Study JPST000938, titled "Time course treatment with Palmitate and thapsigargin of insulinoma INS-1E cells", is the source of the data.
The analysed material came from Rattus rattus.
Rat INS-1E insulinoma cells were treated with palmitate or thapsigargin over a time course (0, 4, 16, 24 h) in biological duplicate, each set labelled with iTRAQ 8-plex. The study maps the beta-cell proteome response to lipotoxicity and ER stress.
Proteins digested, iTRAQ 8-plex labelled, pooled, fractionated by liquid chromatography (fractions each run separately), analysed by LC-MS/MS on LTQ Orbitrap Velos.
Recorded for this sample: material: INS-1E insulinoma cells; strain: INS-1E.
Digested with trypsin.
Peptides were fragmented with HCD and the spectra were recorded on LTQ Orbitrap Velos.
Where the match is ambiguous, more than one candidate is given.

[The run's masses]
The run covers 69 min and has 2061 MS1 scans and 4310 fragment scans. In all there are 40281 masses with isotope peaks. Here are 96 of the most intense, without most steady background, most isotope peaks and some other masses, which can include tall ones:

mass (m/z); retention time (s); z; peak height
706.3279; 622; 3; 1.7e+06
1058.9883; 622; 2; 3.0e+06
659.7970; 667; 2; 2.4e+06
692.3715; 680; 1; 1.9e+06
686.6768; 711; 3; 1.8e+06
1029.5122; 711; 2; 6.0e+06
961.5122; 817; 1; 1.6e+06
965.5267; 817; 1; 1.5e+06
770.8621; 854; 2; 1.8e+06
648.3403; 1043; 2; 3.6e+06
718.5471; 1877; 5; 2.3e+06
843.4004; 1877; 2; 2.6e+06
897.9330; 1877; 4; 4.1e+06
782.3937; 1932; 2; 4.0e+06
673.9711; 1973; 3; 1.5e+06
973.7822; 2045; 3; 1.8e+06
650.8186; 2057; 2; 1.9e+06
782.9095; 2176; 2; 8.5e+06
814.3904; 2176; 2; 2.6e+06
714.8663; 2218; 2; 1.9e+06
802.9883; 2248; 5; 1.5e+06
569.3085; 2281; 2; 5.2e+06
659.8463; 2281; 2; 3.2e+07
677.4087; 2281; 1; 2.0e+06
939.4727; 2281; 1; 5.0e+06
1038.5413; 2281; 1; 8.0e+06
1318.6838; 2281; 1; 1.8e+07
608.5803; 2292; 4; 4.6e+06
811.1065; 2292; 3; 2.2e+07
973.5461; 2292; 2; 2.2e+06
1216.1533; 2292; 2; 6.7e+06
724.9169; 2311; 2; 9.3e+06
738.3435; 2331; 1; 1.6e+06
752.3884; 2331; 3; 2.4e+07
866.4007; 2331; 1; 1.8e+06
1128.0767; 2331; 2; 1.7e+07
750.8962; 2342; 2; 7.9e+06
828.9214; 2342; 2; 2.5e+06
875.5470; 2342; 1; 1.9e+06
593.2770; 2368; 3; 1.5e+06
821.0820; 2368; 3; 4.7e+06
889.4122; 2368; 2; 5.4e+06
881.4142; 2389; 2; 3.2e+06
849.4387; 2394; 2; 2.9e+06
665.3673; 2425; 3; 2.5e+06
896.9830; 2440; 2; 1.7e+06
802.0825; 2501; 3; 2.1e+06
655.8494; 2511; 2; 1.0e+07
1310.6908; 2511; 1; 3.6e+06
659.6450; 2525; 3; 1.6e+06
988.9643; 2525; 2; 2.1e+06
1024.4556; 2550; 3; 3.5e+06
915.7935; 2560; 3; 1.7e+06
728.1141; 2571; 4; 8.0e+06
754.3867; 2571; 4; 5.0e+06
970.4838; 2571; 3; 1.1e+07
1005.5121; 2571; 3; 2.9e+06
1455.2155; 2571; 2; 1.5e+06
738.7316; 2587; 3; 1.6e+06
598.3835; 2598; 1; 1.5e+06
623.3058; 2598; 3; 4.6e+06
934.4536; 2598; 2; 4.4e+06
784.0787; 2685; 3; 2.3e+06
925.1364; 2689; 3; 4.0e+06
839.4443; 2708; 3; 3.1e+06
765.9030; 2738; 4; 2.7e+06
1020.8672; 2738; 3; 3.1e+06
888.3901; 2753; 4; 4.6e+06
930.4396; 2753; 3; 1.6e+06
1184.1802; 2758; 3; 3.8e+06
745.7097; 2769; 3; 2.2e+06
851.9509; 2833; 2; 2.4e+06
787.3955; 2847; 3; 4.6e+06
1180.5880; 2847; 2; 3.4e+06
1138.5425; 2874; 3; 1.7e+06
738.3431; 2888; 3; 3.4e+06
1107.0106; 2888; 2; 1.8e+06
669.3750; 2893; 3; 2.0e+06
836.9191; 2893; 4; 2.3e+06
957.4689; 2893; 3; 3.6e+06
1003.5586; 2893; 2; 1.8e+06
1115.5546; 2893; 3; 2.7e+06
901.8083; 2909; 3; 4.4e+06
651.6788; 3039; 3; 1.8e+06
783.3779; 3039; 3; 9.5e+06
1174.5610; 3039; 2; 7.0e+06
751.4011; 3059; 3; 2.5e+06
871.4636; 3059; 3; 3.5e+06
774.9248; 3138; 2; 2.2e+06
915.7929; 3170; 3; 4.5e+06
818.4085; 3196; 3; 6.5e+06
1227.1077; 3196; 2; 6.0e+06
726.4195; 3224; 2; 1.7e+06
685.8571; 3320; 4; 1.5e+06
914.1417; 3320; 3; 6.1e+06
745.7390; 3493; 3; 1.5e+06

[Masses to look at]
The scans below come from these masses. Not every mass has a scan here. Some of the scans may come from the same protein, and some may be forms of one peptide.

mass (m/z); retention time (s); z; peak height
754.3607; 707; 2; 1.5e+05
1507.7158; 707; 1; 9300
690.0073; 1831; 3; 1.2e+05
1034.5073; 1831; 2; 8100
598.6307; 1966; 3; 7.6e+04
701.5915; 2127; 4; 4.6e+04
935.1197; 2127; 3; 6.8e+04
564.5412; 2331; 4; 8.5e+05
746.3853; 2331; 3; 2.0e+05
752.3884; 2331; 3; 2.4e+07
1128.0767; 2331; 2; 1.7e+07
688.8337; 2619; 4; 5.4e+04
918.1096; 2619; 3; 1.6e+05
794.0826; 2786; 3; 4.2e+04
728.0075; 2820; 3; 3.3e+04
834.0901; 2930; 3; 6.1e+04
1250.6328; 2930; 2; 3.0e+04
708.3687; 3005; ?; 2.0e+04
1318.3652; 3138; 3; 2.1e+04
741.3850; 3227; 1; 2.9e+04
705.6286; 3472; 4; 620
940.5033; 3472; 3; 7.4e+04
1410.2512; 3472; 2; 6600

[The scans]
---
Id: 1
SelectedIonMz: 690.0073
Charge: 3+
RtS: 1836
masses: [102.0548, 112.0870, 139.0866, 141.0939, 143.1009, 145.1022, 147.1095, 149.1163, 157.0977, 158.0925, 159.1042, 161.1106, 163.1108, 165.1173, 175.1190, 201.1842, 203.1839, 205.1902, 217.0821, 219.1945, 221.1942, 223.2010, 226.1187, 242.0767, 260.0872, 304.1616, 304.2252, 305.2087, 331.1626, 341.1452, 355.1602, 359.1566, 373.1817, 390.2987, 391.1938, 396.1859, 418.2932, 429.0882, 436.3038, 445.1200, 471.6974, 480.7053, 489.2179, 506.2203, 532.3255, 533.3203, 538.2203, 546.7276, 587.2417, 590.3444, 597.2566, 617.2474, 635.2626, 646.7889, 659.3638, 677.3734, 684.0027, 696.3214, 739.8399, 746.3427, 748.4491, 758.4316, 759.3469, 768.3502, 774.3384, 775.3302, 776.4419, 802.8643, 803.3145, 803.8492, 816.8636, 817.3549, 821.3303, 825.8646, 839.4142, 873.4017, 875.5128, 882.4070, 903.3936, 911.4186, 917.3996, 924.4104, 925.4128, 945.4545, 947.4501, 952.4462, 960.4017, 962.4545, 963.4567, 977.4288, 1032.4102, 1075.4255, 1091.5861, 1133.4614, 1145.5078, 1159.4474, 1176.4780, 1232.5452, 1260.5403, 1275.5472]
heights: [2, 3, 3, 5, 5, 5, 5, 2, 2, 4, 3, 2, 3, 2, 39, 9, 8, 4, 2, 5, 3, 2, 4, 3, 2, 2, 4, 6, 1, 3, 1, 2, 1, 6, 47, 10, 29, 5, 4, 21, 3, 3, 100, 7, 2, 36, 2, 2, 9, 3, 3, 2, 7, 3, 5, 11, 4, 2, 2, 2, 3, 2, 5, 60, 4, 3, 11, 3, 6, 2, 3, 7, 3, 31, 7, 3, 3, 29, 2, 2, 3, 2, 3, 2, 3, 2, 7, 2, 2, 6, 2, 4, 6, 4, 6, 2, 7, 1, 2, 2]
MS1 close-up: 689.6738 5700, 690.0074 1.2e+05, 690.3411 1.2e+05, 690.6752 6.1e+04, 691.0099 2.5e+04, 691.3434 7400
Interpreted peaks:
175.12 → y_1+
304.16 → y_2+
391.19 → y_3+
506.22 → y_4+
635.26 → y_5+
396.19 → y_6++
977.43 → y_8+
489.22 → y_8++
546.73 → y_9++
597.26 → y_10++
646.79 → y_11++
696.32 → y_12++
739.84 → y_13++
768.35 → y_14++
825.86 → y_15++
418.29 → b_1+
533.32 → b_2+
590.34 → b_3+
677.37 → b_4+
776.44 → b_5+
875.51 → b_6+
1091.59 → b_8+
839.41 → b_13++
947.45 → b_15++
158.09 → y_1-NH3+
373.18 → y_3-H2O+
617.25 → y_5-H2O+
774.34 → y_6-NH3+
960.40 → y_8-NH3+
480.71 → y_8-NH3++
1075.43 → y_9-NH3+
538.22 → y_9-NH3++
1176.48 → y_10-NH3+
1275.55 → y_11-NH3+
759.35 → y_14-H2O++
816.86 → y_15-H2O++
817.35 → y_15-NH3++
659.36 → b_4-H2O+
758.43 → b_5-H2O+
390.30 → a_1+
748.45 → a_5+
684.00 → p-H2O+++
217.08 → TD internal
242.08 → N(deam)GS-H2O internal
260.09 → N(deam)GS internal
359.16 → N(deam)GSV internal
102.05 → E immonium
112.09 → R-NH3 immonium
305.21 → intact tag
775.33 → y_6-NH3+ iso1
Assignment: (itraq8)-LN(deam)GSVVTDGEREDSER [confident, 99%]
Protein: Tubulin-specific chaperone cofactor E-like protein (Tbcel, Q5PQJ7, Rattus norvegicus)

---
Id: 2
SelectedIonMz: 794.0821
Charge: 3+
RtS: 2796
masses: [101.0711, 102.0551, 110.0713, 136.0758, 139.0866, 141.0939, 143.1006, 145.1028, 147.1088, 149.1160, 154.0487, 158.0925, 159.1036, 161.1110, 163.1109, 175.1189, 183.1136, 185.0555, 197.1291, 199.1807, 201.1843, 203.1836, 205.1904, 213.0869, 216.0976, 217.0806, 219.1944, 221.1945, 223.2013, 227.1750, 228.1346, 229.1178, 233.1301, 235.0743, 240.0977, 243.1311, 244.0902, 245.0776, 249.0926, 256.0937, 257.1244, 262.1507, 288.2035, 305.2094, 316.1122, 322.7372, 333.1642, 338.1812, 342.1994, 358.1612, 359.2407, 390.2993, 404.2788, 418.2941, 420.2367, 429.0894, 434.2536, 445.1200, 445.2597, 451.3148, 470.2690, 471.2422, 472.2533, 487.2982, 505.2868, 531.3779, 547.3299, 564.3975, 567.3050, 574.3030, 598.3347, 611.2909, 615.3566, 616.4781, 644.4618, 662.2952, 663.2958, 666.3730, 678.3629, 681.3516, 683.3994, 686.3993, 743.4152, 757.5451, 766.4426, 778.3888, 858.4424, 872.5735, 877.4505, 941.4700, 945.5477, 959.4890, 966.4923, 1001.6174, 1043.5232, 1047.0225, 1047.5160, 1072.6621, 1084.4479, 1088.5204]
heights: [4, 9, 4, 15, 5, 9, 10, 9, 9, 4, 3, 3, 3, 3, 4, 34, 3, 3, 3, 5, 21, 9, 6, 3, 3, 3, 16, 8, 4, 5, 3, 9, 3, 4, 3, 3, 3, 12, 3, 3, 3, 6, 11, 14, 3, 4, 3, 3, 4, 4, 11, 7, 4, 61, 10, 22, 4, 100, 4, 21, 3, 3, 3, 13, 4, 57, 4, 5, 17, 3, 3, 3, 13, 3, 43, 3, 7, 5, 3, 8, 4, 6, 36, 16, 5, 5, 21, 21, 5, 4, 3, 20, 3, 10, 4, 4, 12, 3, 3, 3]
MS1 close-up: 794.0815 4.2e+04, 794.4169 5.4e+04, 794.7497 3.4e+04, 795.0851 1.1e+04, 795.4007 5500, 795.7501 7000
Interpreted peaks:
175.12 → y_1+
288.20 → y_2+
359.24 → y_3+
487.30 → y_4+
615.36 → y_5+
686.40 → y_6+
743.42 → y_7+
858.44 → y_8+
959.49 → y_9+
418.29 → b_1+
531.38 → b_2+
644.46 → b_3+
757.55 → b_4+
872.57 → b_5+
1001.62 → b_6+
1072.66 → b_7+
158.09 → y_1-NH3+
470.27 → y_4-NH3+
598.33 → y_5-NH3+
941.47 → y_9-H2O+
471.24 → y_9-H2O++
1088.52 → y_10-H2O+
390.30 → a_1+
616.48 → a_3+
199.18 → II-CO internal
217.08 → TD internal
227.18 → II internal
229.12 → LD internal
235.07 → SM(ox) internal
244.09 → DGA internal
245.08 → DE internal
249.09 → M(ox)T internal
257.12 → QQ internal
316.11 → DEA internal
342.20 → ILD internal
358.16 → LDE internal
101.07 → Q immonium
102.06 → E immonium
305.21 → intact tag
Assignment: (itraq8)-IIILDEADSM(ox)TDGAQQALR [confident, 99%]
Protein: Replication factor C subunit 2 (Rfc2, Q641W4, Rattus norvegicus)

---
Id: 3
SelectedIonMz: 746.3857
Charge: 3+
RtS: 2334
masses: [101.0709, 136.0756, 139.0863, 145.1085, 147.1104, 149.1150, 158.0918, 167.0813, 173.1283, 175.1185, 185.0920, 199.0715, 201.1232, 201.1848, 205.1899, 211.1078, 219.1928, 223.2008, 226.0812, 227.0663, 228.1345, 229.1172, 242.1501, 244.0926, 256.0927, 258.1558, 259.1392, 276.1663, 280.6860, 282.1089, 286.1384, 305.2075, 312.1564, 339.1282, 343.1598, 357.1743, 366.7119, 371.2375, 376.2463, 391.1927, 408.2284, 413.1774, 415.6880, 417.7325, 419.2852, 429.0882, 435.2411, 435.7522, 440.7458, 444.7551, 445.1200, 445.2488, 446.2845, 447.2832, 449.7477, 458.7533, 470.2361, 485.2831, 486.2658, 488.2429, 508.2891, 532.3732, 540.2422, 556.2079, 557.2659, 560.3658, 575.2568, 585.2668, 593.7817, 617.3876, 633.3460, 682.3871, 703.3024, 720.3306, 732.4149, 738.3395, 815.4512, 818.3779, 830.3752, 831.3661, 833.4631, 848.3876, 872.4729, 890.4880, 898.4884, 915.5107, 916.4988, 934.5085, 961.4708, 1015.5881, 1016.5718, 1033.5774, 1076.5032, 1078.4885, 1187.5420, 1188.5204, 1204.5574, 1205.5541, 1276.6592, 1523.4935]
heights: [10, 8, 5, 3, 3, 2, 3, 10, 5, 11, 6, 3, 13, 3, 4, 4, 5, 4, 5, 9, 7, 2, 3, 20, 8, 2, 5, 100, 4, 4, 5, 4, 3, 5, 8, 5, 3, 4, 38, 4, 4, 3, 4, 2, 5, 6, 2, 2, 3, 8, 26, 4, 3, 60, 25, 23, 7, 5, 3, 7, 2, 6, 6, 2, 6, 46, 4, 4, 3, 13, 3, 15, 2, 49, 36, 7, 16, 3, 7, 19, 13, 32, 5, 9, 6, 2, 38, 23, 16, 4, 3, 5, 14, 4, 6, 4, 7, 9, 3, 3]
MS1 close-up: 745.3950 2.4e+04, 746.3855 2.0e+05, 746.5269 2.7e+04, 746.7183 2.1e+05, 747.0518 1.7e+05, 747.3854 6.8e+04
Interpreted peaks: no ion series assigned
Assignment: not identified

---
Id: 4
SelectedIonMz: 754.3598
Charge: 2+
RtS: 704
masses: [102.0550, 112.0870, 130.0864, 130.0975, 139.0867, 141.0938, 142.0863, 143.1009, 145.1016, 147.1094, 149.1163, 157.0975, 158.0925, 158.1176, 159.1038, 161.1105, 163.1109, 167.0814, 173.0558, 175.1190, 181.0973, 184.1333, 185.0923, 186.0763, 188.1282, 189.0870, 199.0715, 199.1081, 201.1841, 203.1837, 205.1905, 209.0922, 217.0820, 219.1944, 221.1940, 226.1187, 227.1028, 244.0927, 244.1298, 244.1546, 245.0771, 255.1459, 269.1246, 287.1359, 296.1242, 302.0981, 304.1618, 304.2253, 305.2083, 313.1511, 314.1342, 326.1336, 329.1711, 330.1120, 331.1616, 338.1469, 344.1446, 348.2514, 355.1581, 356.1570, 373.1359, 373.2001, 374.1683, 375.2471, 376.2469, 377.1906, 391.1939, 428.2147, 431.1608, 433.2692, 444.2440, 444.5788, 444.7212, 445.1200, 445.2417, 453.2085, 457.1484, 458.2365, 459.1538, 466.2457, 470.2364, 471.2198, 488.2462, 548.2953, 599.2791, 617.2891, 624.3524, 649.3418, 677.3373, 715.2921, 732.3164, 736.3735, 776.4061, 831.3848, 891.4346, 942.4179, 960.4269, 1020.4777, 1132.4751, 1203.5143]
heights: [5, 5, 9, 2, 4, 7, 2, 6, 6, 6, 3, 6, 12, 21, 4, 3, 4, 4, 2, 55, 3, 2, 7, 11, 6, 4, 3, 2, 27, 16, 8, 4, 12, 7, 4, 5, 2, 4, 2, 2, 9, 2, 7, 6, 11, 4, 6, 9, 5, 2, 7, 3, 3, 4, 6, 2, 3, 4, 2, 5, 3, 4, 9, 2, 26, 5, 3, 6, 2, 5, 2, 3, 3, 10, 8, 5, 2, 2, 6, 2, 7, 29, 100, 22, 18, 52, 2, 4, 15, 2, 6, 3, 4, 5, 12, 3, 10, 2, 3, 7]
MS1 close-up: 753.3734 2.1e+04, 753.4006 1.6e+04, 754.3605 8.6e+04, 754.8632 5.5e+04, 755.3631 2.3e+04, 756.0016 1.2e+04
Interpreted peaks:
175.12 → y_1+
304.16 → y_2+
391.19 → y_3+
488.25 → y_4+
617.29 → y_5+
732.32 → y_6+
831.38 → y_7+
960.43 → y_8+
1132.48 → y_10+
376.25 → b_1+
433.27 → b_2+
548.30 → b_3+
677.34 → b_4+
776.41 → b_5+
891.43 → b_6+
1020.48 → b_7+
158.09 → y_1-NH3+
287.14 → y_2-NH3+
374.17 → y_3-NH3+
470.24 → y_4-H2O+
471.22 → y_4-NH3+
599.28 → y_5-H2O+
715.29 → y_6-NH3+
942.42 → y_8-H2O+
348.25 → a_1+
649.34 → a_4+
157.10 → PS-CO internal
167.08 → PS-H2O internal
173.06 → GD internal
185.09 → PS internal
189.09 → SE-CO internal
199.07 → SE-H2O internal
199.11 → EP-CO internal
209.09 → EP-H2O internal
217.08 → SE internal
227.10 → EP internal
245.08 → DE internal
296.12 → EPS-H2O internal
302.10 → GDE internal
314.13 → EPS internal
326.13 → DEV-H2O internal
344.14 → DEV internal
102.06 → E immonium
112.09 → R-NH3 immonium
305.21 → intact tag
Assignment: (itraq8)-AGDEVDEPSER [confident, 99%]
Protein: Zinc finger protein 512 (Zfp512, A0A8I6A0X6, Rattus norvegicus)

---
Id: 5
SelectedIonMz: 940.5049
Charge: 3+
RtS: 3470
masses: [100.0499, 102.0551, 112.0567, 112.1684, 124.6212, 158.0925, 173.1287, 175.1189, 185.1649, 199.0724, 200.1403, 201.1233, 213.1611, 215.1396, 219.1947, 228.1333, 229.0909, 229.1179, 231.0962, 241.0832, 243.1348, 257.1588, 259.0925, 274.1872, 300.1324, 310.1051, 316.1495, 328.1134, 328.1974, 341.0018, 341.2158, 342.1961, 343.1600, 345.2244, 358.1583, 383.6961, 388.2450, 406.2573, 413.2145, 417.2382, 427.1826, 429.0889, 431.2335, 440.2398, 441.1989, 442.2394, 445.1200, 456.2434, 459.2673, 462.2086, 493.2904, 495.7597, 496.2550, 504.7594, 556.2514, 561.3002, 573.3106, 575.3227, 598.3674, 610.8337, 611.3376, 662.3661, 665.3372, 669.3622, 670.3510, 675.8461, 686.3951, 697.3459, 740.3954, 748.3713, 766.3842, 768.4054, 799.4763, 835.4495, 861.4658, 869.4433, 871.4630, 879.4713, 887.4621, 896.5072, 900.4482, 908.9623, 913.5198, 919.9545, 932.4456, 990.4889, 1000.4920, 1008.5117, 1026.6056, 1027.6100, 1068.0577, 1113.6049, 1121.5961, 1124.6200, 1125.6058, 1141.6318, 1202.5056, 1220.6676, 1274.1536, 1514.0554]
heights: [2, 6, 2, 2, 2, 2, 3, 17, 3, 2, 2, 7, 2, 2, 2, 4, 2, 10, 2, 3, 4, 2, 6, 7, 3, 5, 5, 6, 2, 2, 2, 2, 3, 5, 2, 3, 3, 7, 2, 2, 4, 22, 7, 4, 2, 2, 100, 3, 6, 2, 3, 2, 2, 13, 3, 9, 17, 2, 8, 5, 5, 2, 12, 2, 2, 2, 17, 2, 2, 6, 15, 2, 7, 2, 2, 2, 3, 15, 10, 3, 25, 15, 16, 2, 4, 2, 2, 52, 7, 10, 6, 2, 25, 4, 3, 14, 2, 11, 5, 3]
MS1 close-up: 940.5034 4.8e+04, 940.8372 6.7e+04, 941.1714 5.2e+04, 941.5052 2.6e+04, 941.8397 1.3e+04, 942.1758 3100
Interpreted peaks:
175.12 → y_1+
274.19 → y_2+
345.22 → y_3+
459.27 → y_4+
573.31 → y_5+
686.40 → y_6+
799.48 → y_7+
913.52 → y_8+
1026.61 → y_9+
1141.63 → y_10+
406.26 → b_1+
493.29 → b_2+
665.34 → b_4+
766.38 → b_5+
879.47 → b_6+
1008.51 → b_7+
1121.60 → b_8+
1220.67 → b_9+
158.09 → y_1-NH3+
257.16 → y_2-NH3+
328.20 → y_3-NH3+
442.24 → y_4-NH3+
669.36 → y_6-NH3+
662.37 → y_12-H2O++
748.37 → b_5-H2O+
861.47 → b_6-H2O+
173.13 → SL-CO internal
185.16 → LV-CO internal
200.14 → LN-CO internal
201.12 → SL internal
213.16 → LV internal
215.14 → TL internal
228.13 → LN internal
229.09 → NN internal
229.12 → VE internal
231.10 → EE-CO internal
241.08 → EE-H2O internal
243.13 → LE internal
259.09 → EE internal
300.13 → NNA internal
316.15 → SLD internal
341.22 → LNL internal
342.20 → ELV internal
343.16 → DLN internal
358.16 → VEE internal
413.21 → LNNA internal
456.24 → LDLN internal
102.06 → E immonium
Assignment: (itraq8)-TSGDTLELVEESLDLNLLNNAVR [confident, 99%]
Protein: Nucleoporin 160 (Nup160, D3ZBL6, Rattus norvegicus)

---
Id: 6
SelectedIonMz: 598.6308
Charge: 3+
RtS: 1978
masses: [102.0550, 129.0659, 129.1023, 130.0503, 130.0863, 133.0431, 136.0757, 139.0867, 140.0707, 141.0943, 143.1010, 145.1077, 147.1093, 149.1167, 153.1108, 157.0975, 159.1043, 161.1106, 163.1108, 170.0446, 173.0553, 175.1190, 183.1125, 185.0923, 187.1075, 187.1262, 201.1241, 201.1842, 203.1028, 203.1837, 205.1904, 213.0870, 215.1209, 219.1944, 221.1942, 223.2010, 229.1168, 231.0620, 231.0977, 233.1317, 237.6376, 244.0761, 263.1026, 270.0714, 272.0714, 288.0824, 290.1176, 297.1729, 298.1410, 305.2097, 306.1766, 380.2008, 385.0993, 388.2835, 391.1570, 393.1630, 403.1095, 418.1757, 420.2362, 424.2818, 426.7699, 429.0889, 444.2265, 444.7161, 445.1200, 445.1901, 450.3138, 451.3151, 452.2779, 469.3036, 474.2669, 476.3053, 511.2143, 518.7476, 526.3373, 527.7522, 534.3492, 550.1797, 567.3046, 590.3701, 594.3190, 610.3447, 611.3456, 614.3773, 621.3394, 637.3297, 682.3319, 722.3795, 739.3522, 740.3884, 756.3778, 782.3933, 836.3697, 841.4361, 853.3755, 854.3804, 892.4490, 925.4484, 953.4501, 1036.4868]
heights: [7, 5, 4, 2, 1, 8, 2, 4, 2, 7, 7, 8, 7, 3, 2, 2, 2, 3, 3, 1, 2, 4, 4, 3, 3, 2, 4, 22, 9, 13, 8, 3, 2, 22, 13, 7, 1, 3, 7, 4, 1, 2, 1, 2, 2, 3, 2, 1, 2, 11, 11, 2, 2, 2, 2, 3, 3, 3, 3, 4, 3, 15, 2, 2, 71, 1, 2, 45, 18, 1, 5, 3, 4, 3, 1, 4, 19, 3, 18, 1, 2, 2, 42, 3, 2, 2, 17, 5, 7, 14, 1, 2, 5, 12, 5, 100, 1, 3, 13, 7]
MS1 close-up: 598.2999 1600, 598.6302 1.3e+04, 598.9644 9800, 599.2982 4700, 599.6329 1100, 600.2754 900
Interpreted peaks:
451.32 → y_1+
611.35 → y_2+
306.18 → y_2++
740.39 → y_3+
841.44 → y_4+
452.28 → b_1+
567.30 → b_2+
682.33 → b_3+
739.35 → b_4+
854.38 → b_5+
953.45 → b_6+
594.32 → y_2-NH3+
722.38 → y_3-H2O+
836.37 → b_5-H2O+
1036.49 → b_7-H2O+
424.28 → a_1+
925.45 → a_6+
173.06 → DG internal
183.11 → VT-H2O internal
201.12 → VT internal
203.10 → TE-CO internal
213.09 → TE-H2O internal
231.06 → DD internal
231.10 → TE internal
288.08 → DDG internal
403.11 → DDGD internal
445.19 → DVTE internal
102.06 → E immonium
133.04 → C(cam) immonium
305.21 → intact tag
Assignment: (itraq8)-FDDGDVTEC(cam)K(itraq8) [confident, 99%]
Protein: ubiquitinyl hydrolase 1 (Usp9x, A0A0G2K2C7, Rattus norvegicus)

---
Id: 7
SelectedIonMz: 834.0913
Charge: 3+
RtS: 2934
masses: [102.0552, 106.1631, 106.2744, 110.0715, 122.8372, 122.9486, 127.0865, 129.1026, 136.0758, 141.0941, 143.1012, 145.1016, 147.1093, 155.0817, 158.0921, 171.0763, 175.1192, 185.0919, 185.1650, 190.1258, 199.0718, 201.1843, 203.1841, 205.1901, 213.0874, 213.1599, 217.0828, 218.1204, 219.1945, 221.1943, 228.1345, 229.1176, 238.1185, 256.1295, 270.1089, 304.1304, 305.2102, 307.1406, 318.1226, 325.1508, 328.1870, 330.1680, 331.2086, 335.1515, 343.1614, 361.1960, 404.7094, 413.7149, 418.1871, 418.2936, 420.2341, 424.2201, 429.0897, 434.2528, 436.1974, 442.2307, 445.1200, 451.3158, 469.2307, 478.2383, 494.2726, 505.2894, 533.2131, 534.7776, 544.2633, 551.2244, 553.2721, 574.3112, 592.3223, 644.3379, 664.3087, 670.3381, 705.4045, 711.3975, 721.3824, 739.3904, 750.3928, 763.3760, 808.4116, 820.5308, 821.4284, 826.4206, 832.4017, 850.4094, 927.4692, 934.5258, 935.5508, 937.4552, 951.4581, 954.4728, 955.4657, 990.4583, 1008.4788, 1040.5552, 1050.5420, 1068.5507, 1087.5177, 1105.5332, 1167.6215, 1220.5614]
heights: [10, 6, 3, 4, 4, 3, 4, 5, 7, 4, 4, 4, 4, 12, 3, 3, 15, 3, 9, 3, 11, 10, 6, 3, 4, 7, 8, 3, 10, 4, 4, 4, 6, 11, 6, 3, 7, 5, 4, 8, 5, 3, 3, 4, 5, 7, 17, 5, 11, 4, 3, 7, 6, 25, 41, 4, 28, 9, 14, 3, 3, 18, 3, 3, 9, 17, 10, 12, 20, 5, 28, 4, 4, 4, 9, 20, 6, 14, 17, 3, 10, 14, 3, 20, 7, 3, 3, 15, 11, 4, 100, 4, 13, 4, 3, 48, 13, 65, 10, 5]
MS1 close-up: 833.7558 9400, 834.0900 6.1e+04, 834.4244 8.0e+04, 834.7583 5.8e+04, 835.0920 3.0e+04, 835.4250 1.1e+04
Interpreted peaks:
175.12 → y_1+
335.15 → y_2+
436.20 → y_3+
551.22 → y_4+
664.31 → y_5+
763.38 → y_6+
850.41 → y_7+
951.46 → y_8+
1008.48 → y_9+
1105.53 → y_10+
553.27 → y_10++
1220.56 → y_11+
434.25 → b_1+
505.29 → b_2+
592.32 → b_3+
739.39 → b_4+
826.42 → b_5+
955.47 → b_6+
1068.55 → b_7+
1167.62 → b_8+
158.09 → y_1-NH3+
318.12 → y_2-NH3+
418.19 → y_3-H2O+
533.21 → y_4-H2O+
832.40 → y_7-H2O+
990.46 → y_9-H2O+
1087.52 → y_10-H2O+
544.26 → y_10-H2O++
574.31 → b_3-H2O+
721.38 → b_4-H2O+
808.41 → b_5-H2O+
937.46 → b_6-H2O+
1050.54 → b_7-H2O+
711.40 → a_4+
927.47 → a_6+
1040.56 → a_7+
127.09 → PG-CO internal
155.08 → PG internal
185.09 → DP-CO internal
185.17 → LV-CO internal
199.07 → SE-H2O internal
213.09 → DP internal
213.16 → LV internal
217.08 → SE internal
229.12 → LD internal
238.12 → PGT-H2O internal
256.13 → PGT internal
270.11 → DPG internal
328.19 → VLD internal
330.17 → SEL internal
343.16 → PGTS internal
442.23 → PGTSV internal
102.06 → E immonium
305.21 → intact tag
Assignment: (itraq8)-EASFSELVLDPGTSVIDTC(cam)R [confident, 99%]
Protein: Tyrosine--tRNA ligase, mitochondrial (Yars2, Q5I0L3, Rattus norvegicus)

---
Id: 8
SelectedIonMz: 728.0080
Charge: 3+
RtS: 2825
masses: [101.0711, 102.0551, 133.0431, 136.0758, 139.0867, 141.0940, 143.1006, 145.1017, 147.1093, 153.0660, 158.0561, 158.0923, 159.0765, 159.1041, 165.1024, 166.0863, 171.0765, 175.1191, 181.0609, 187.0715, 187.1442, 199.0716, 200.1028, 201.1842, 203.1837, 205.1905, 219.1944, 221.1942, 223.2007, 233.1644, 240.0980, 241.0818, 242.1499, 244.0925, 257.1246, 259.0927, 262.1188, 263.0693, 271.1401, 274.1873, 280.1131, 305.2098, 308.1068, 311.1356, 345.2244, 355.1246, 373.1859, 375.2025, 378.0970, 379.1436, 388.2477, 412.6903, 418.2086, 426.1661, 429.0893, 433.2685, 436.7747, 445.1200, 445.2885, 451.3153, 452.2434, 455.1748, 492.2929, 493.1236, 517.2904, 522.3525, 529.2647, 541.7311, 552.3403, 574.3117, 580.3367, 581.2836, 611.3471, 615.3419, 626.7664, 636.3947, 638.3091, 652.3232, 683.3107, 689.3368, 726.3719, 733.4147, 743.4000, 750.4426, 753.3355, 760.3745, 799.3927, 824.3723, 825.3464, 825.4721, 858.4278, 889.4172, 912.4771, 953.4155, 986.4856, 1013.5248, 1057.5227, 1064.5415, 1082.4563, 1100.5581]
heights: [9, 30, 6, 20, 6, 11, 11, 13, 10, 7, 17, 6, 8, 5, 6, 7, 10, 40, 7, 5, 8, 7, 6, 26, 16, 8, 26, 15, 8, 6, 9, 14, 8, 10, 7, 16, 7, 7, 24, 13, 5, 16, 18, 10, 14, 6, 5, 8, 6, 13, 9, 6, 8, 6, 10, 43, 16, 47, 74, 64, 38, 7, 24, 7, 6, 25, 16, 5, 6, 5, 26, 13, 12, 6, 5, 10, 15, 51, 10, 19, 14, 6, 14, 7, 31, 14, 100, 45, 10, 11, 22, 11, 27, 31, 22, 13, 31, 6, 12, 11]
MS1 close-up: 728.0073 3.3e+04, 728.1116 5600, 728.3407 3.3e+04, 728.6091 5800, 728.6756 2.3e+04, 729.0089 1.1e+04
Interpreted peaks:
175.12 → y_1+
274.19 → y_2+
345.22 → y_3+
492.29 → y_4+
652.32 → y_5+
799.39 → y_6+
912.48 → y_7+
1013.52 → y_8+
1100.56 → y_9+
452.24 → b_1+
581.28 → b_2+
638.31 → b_3+
753.34 → b_4+
824.37 → b_5+
953.42 → b_6+
1082.46 → b_7+
158.09 → y_1-NH3+
517.29 → b_2-CH4SO+
574.31 → b_3-CH4SO+
689.34 → b_4-CH4SO+
760.37 → b_5-CH4SO+
889.42 → b_6-CH4SO+
244.09 → GN(deam)A internal
379.14 → C(cam)FA internal
455.17 → FC(cam)F internal
102.06 → E immonium
133.04 → C(cam) immonium
305.21 → intact tag
Assignment: (itraq8)-M(ox)EGN(deam)AEESTLFC(cam)FAVR [confident, 98%]
Protein: Clathrin heavy chain 1 (Cltc, P11442, Rattus norvegicus)

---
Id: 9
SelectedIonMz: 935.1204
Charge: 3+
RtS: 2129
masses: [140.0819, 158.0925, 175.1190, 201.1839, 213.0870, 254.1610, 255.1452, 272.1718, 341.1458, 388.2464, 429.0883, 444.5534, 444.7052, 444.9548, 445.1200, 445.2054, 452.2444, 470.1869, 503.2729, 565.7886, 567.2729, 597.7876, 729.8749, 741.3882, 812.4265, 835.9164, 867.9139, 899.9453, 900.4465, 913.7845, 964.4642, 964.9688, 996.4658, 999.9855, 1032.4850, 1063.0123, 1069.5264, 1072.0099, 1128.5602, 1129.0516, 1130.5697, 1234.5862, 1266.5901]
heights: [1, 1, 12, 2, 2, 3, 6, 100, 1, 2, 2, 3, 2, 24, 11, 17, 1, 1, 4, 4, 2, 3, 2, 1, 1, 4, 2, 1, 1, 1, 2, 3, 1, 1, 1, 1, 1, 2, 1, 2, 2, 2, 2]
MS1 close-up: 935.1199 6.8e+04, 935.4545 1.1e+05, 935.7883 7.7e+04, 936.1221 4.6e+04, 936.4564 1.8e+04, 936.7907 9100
Interpreted peaks:
175.12 → y_1+
272.17 → y_2+
741.39 → y_7+
812.43 → y_8+
1069.53 → y_10+
452.24 → b_1+
567.27 → b_2+
597.79 → b_7++
867.91 → b_13++
996.47 → b_15++
1266.59 → b_21++
158.09 → y_1-NH3+
254.16 → y_2-H2O+
255.15 → y_2-NH3+
503.27 → b_2-CH4SO+
1130.57 → b_7-CH4SO+
913.78 → p-CH4SO+++
213.09 → PD internal
341.15 → PDQ internal
470.19 → PDQE internal
Assignment: (itraq8)-M(ox)DEQRVDLAGSPDQEASGLPDPR [fairly confident, 90%]
Protein: G-protein-signaling modulator 1 (Gpsm1, Q9R080, Rattus norvegicus)

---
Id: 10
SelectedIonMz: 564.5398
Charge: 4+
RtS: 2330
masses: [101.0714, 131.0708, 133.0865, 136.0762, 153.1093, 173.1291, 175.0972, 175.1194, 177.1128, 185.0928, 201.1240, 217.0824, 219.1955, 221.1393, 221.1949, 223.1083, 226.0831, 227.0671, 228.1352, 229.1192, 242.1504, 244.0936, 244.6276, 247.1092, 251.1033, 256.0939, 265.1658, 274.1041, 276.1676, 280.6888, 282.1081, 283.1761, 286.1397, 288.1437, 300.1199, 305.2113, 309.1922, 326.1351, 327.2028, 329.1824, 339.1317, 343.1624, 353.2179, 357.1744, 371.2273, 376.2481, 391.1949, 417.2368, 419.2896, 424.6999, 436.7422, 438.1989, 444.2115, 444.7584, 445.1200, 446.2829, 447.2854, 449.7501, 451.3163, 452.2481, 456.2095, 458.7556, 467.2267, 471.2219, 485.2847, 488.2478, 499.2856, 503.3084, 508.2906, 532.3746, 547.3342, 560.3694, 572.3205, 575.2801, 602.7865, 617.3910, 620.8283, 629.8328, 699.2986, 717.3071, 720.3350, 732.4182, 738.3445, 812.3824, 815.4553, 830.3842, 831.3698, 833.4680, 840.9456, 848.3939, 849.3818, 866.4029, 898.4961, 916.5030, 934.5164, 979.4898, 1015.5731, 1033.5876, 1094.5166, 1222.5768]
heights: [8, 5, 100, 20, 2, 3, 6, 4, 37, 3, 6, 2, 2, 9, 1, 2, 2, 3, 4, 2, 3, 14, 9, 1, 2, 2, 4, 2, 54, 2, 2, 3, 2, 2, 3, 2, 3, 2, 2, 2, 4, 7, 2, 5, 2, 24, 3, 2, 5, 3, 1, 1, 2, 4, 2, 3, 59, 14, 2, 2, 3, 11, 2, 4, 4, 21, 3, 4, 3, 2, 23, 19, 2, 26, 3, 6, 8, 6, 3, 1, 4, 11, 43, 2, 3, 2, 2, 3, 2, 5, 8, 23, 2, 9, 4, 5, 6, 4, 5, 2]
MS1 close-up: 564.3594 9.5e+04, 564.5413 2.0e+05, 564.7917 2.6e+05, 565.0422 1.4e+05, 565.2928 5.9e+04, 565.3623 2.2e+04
Interpreted peaks:
175.12 → y_1+
276.17 → y_2+
391.19 → y_3+
488.25 → y_4+
244.63 → y_4++
575.28 → y_5+
288.14 → y_5++
738.34 → y_6+
866.40 → y_7+
979.49 → y_8+
1094.52 → y_9+
1222.58 → y_10+
848.39 → y_15++
376.25 → b_1+
447.29 → b_2+
560.37 → b_3+
617.39 → b_4+
732.42 → b_5+
833.47 → b_6+
934.52 → b_7+
1033.59 → b_8+
471.22 → y_4-NH3+
720.34 → y_6-H2O+
849.38 → y_7-NH3+
424.70 → y_7-H2O++
602.79 → y_10-H2O++
815.46 → b_6-H2O+
916.50 → b_7-H2O+
1015.57 → b_8-H2O+
419.29 → a_2+
532.37 → a_3+
173.13 → TV-CO internal
185.09 → SP internal
201.12 → TV internal
217.08 → DT internal
223.11 → YS-CO internal
228.14 → VQ internal
229.12 → DI internal
242.15 → IQ internal
244.09 → QD internal
251.10 → YS internal
256.09 → GDT-H2O internal
274.10 → GDT internal
282.11 → SPD-H2O internal
286.14 → IGD internal
300.12 → SPD internal
329.18 → TVQ internal
343.16 → VQD internal
357.17 → QDI internal
444.21 → TVQD internal
101.07 → Q immonium
136.08 → Y immonium
305.21 → intact tag
Assignment: (itraq8)-AAIGDTTVQDIQYSPDTR [confident, 99%]
Protein: Phenazine biosynthesis-like domain-containing protein (Pbld, Q68G31, Rattus norvegicus)

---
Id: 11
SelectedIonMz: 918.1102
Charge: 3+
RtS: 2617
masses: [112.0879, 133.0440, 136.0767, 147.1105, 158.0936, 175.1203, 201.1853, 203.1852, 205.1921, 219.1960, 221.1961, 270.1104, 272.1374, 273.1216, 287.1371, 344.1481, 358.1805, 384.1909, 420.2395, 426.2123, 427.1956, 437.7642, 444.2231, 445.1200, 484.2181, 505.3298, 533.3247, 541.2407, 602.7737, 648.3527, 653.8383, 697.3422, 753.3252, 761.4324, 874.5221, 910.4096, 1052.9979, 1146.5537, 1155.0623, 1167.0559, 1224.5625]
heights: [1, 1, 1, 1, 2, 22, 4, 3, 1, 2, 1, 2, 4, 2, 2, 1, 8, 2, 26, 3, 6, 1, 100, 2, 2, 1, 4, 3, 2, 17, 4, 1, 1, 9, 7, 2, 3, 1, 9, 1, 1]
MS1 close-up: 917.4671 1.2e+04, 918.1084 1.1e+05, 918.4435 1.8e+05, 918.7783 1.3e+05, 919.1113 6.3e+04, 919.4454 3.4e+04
Interpreted peaks:
175.12 → y_1+
444.22 → y_4+
358.18 → y_6++
602.77 → y_10++
1053.00 → y_18++
1167.06 → y_20++
420.24 → b_1+
533.32 → b_2+
648.35 → b_3+
761.43 → b_4+
874.52 → b_5+
1155.06 → b_17++
158.09 → y_1-NH3+
272.14 → y_2-H2O+
273.12 → y_2-NH3+
426.21 → y_4-H2O+
427.20 → y_4-NH3+
541.24 → y_5-H2O+
697.34 → y_6-H2O+
910.41 → y_8-NH3+
1146.55 → b_17-NH3++
505.33 → a_2+
270.11 → DPG internal
484.22 → PDRD internal
112.09 → R-NH3 immonium
133.04 → C(cam) immonium
136.08 → Y immonium
Assignment: (itraq8)-DIDLIC(cam)SNALEYNPDRDPGDR [fairly confident, 90%]
Protein: ATPase family AAA domain-containing protein 2 (Atad2, A0A8I5ZNS1, Rattus norvegicus)

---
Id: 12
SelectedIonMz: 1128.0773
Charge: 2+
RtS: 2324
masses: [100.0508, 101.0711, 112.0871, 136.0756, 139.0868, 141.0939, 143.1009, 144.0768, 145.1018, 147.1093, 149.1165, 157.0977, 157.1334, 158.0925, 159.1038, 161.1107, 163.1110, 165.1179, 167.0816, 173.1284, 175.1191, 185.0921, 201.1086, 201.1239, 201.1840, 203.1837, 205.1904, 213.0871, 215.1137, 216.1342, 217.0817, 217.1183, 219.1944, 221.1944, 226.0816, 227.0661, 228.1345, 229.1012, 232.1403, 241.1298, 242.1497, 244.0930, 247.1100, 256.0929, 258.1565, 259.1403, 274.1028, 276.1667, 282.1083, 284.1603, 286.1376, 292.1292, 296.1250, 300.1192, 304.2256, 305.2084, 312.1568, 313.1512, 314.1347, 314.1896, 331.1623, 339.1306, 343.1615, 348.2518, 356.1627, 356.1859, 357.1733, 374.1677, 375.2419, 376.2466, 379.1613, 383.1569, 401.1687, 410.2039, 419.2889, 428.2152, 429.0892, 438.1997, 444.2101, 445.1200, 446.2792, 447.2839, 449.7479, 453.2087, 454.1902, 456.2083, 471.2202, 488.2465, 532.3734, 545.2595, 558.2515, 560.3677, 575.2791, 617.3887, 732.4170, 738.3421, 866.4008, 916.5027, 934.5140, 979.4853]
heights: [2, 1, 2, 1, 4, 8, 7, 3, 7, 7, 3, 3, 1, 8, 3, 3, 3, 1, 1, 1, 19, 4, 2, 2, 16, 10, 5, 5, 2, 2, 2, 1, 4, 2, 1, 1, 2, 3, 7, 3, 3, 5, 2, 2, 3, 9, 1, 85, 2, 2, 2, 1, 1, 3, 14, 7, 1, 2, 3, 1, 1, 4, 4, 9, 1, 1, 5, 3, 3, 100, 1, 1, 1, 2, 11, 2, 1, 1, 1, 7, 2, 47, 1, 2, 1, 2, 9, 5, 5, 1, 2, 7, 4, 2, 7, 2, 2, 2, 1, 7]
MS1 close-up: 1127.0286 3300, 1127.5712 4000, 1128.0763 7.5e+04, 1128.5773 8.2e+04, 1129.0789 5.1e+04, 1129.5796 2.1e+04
Same neutral mass as scan 10, in a different charge state and at about the same time. Recurring here: scan 10's b_7+, y_1+, y_2+, y_4+, y_5+, y_6+, y_7+ and y_8+.
Interpreted peaks:
175.12 → y_1+
276.17 → y_2+
488.25 → y_4+
575.28 → y_5+
738.34 → y_6+
866.40 → y_7+
979.49 → y_8+
376.25 → b_1+
447.28 → b_2+
560.37 → b_3+
617.39 → b_4+
732.42 → b_5+
934.51 → b_7+
158.09 → y_1-NH3+
258.16 → y_2-H2O+
259.14 → y_2-NH3+
374.17 → y_3-NH3+
471.22 → y_4-NH3+
558.25 → y_5-NH3+
916.50 → b_7-H2O+
348.25 → a_1+
419.29 → a_2+
532.37 → a_3+
157.10 → SP-CO internal
167.08 → SP-H2O internal
173.13 → TV-CO internal
185.09 → SP internal
201.12 → TV internal
213.09 → PD internal
217.08 → DT internal
228.13 → VQ internal
242.15 → IQ internal
244.09 → QD internal
256.09 → GDT-H2O internal
274.10 → GDT internal
282.11 → SPD-H2O internal
286.14 → IGD internal
292.13 → QY internal
296.13 → PDT-H2O internal
300.12 → SPD internal
314.13 → PDT internal
343.16 → VQD internal
357.17 → QDI internal
379.16 → QYS internal
401.17 → SPDT internal
444.21 → TVQD internal
101.07 → Q immonium
112.09 → R-NH3 immonium
136.08 → Y immonium
305.21 → intact tag
Assignment: (itraq8)-AAIGDTTVQDIQYSPDTR [confident, 99%]
Protein: Phenazine biosynthesis-like domain-containing protein (Pbld, Q68G31, Rattus norvegicus)

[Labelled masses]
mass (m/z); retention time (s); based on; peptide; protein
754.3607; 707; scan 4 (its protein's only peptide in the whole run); (itraq8)-AGDEVDEPSER; Zfp512 (rests on one peptide)
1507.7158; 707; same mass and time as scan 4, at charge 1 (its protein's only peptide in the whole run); (itraq8)-AGDEVDEPSER; Zfp512 (rests on one peptide)
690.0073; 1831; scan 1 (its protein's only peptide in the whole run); (itraq8)-LN(deam)GSVVTDGEREDSER; Tbcel (rests on one peptide)
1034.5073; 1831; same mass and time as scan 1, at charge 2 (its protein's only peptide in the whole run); (itraq8)-LN(deam)GSVVTDGEREDSER; Tbcel (rests on one peptide)
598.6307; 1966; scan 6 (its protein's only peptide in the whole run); (itraq8)-FDDGDVTEC(cam)K(itraq8); Usp9x (rests on one peptide)
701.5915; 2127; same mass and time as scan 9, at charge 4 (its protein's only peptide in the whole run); (itraq8)-M(ox)DEQRVDLAGSPDQEASGLPDPR; Gpsm1 (rests on one peptide)
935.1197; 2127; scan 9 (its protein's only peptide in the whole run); (itraq8)-M(ox)DEQRVDLAGSPDQEASGLPDPR; Gpsm1 (rests on one peptide)
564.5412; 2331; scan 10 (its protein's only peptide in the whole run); (itraq8)-AAIGDTTVQDIQYSPDTR; Pbld (rests on one peptide)
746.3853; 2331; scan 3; no label; -
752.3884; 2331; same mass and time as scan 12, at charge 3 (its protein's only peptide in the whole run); (itraq8)-AAIGDTTVQDIQYSPDTR; Pbld (rests on one peptide)
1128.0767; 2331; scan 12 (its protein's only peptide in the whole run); (itraq8)-AAIGDTTVQDIQYSPDTR; Pbld (rests on one peptide)
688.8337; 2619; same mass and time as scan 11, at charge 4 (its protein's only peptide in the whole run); (itraq8)-DIDLIC(cam)SNALEYNPDRDPGDR; Atad2 (rests on one peptide)
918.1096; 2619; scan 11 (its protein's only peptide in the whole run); (itraq8)-DIDLIC(cam)SNALEYNPDRDPGDR; Atad2 (rests on one peptide)
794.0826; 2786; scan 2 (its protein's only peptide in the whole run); (itraq8)-IIILDEADSM(ox)TDGAQQALR; Rfc2 (rests on one peptide)
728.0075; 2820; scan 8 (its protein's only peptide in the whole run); (itraq8)-M(ox)EGN(deam)AEESTLFC(cam)FAVR; Cltc (rests on one peptide)
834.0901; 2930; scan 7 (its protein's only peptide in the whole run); (itraq8)-EASFSELVLDPGTSVIDTC(cam)R; Yars2 (rests on one peptide)
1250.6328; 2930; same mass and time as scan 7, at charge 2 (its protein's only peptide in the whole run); (itraq8)-EASFSELVLDPGTSVIDTC(cam)R; Yars2 (rests on one peptide)
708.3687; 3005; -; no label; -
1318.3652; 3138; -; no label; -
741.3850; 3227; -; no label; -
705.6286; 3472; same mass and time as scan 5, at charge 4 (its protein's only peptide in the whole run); (itraq8)-TSGDTLELVEESLDLNLLNNAVR; Nup160 (rests on one peptide)
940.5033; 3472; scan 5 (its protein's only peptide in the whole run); (itraq8)-TSGDTLELVEESLDLNLLNNAVR; Nup160 (rests on one peptide)
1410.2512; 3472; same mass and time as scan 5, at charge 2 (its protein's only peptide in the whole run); (itraq8)-TSGDTLELVEESLDLNLLNNAVR; Nup160 (rests on one peptide)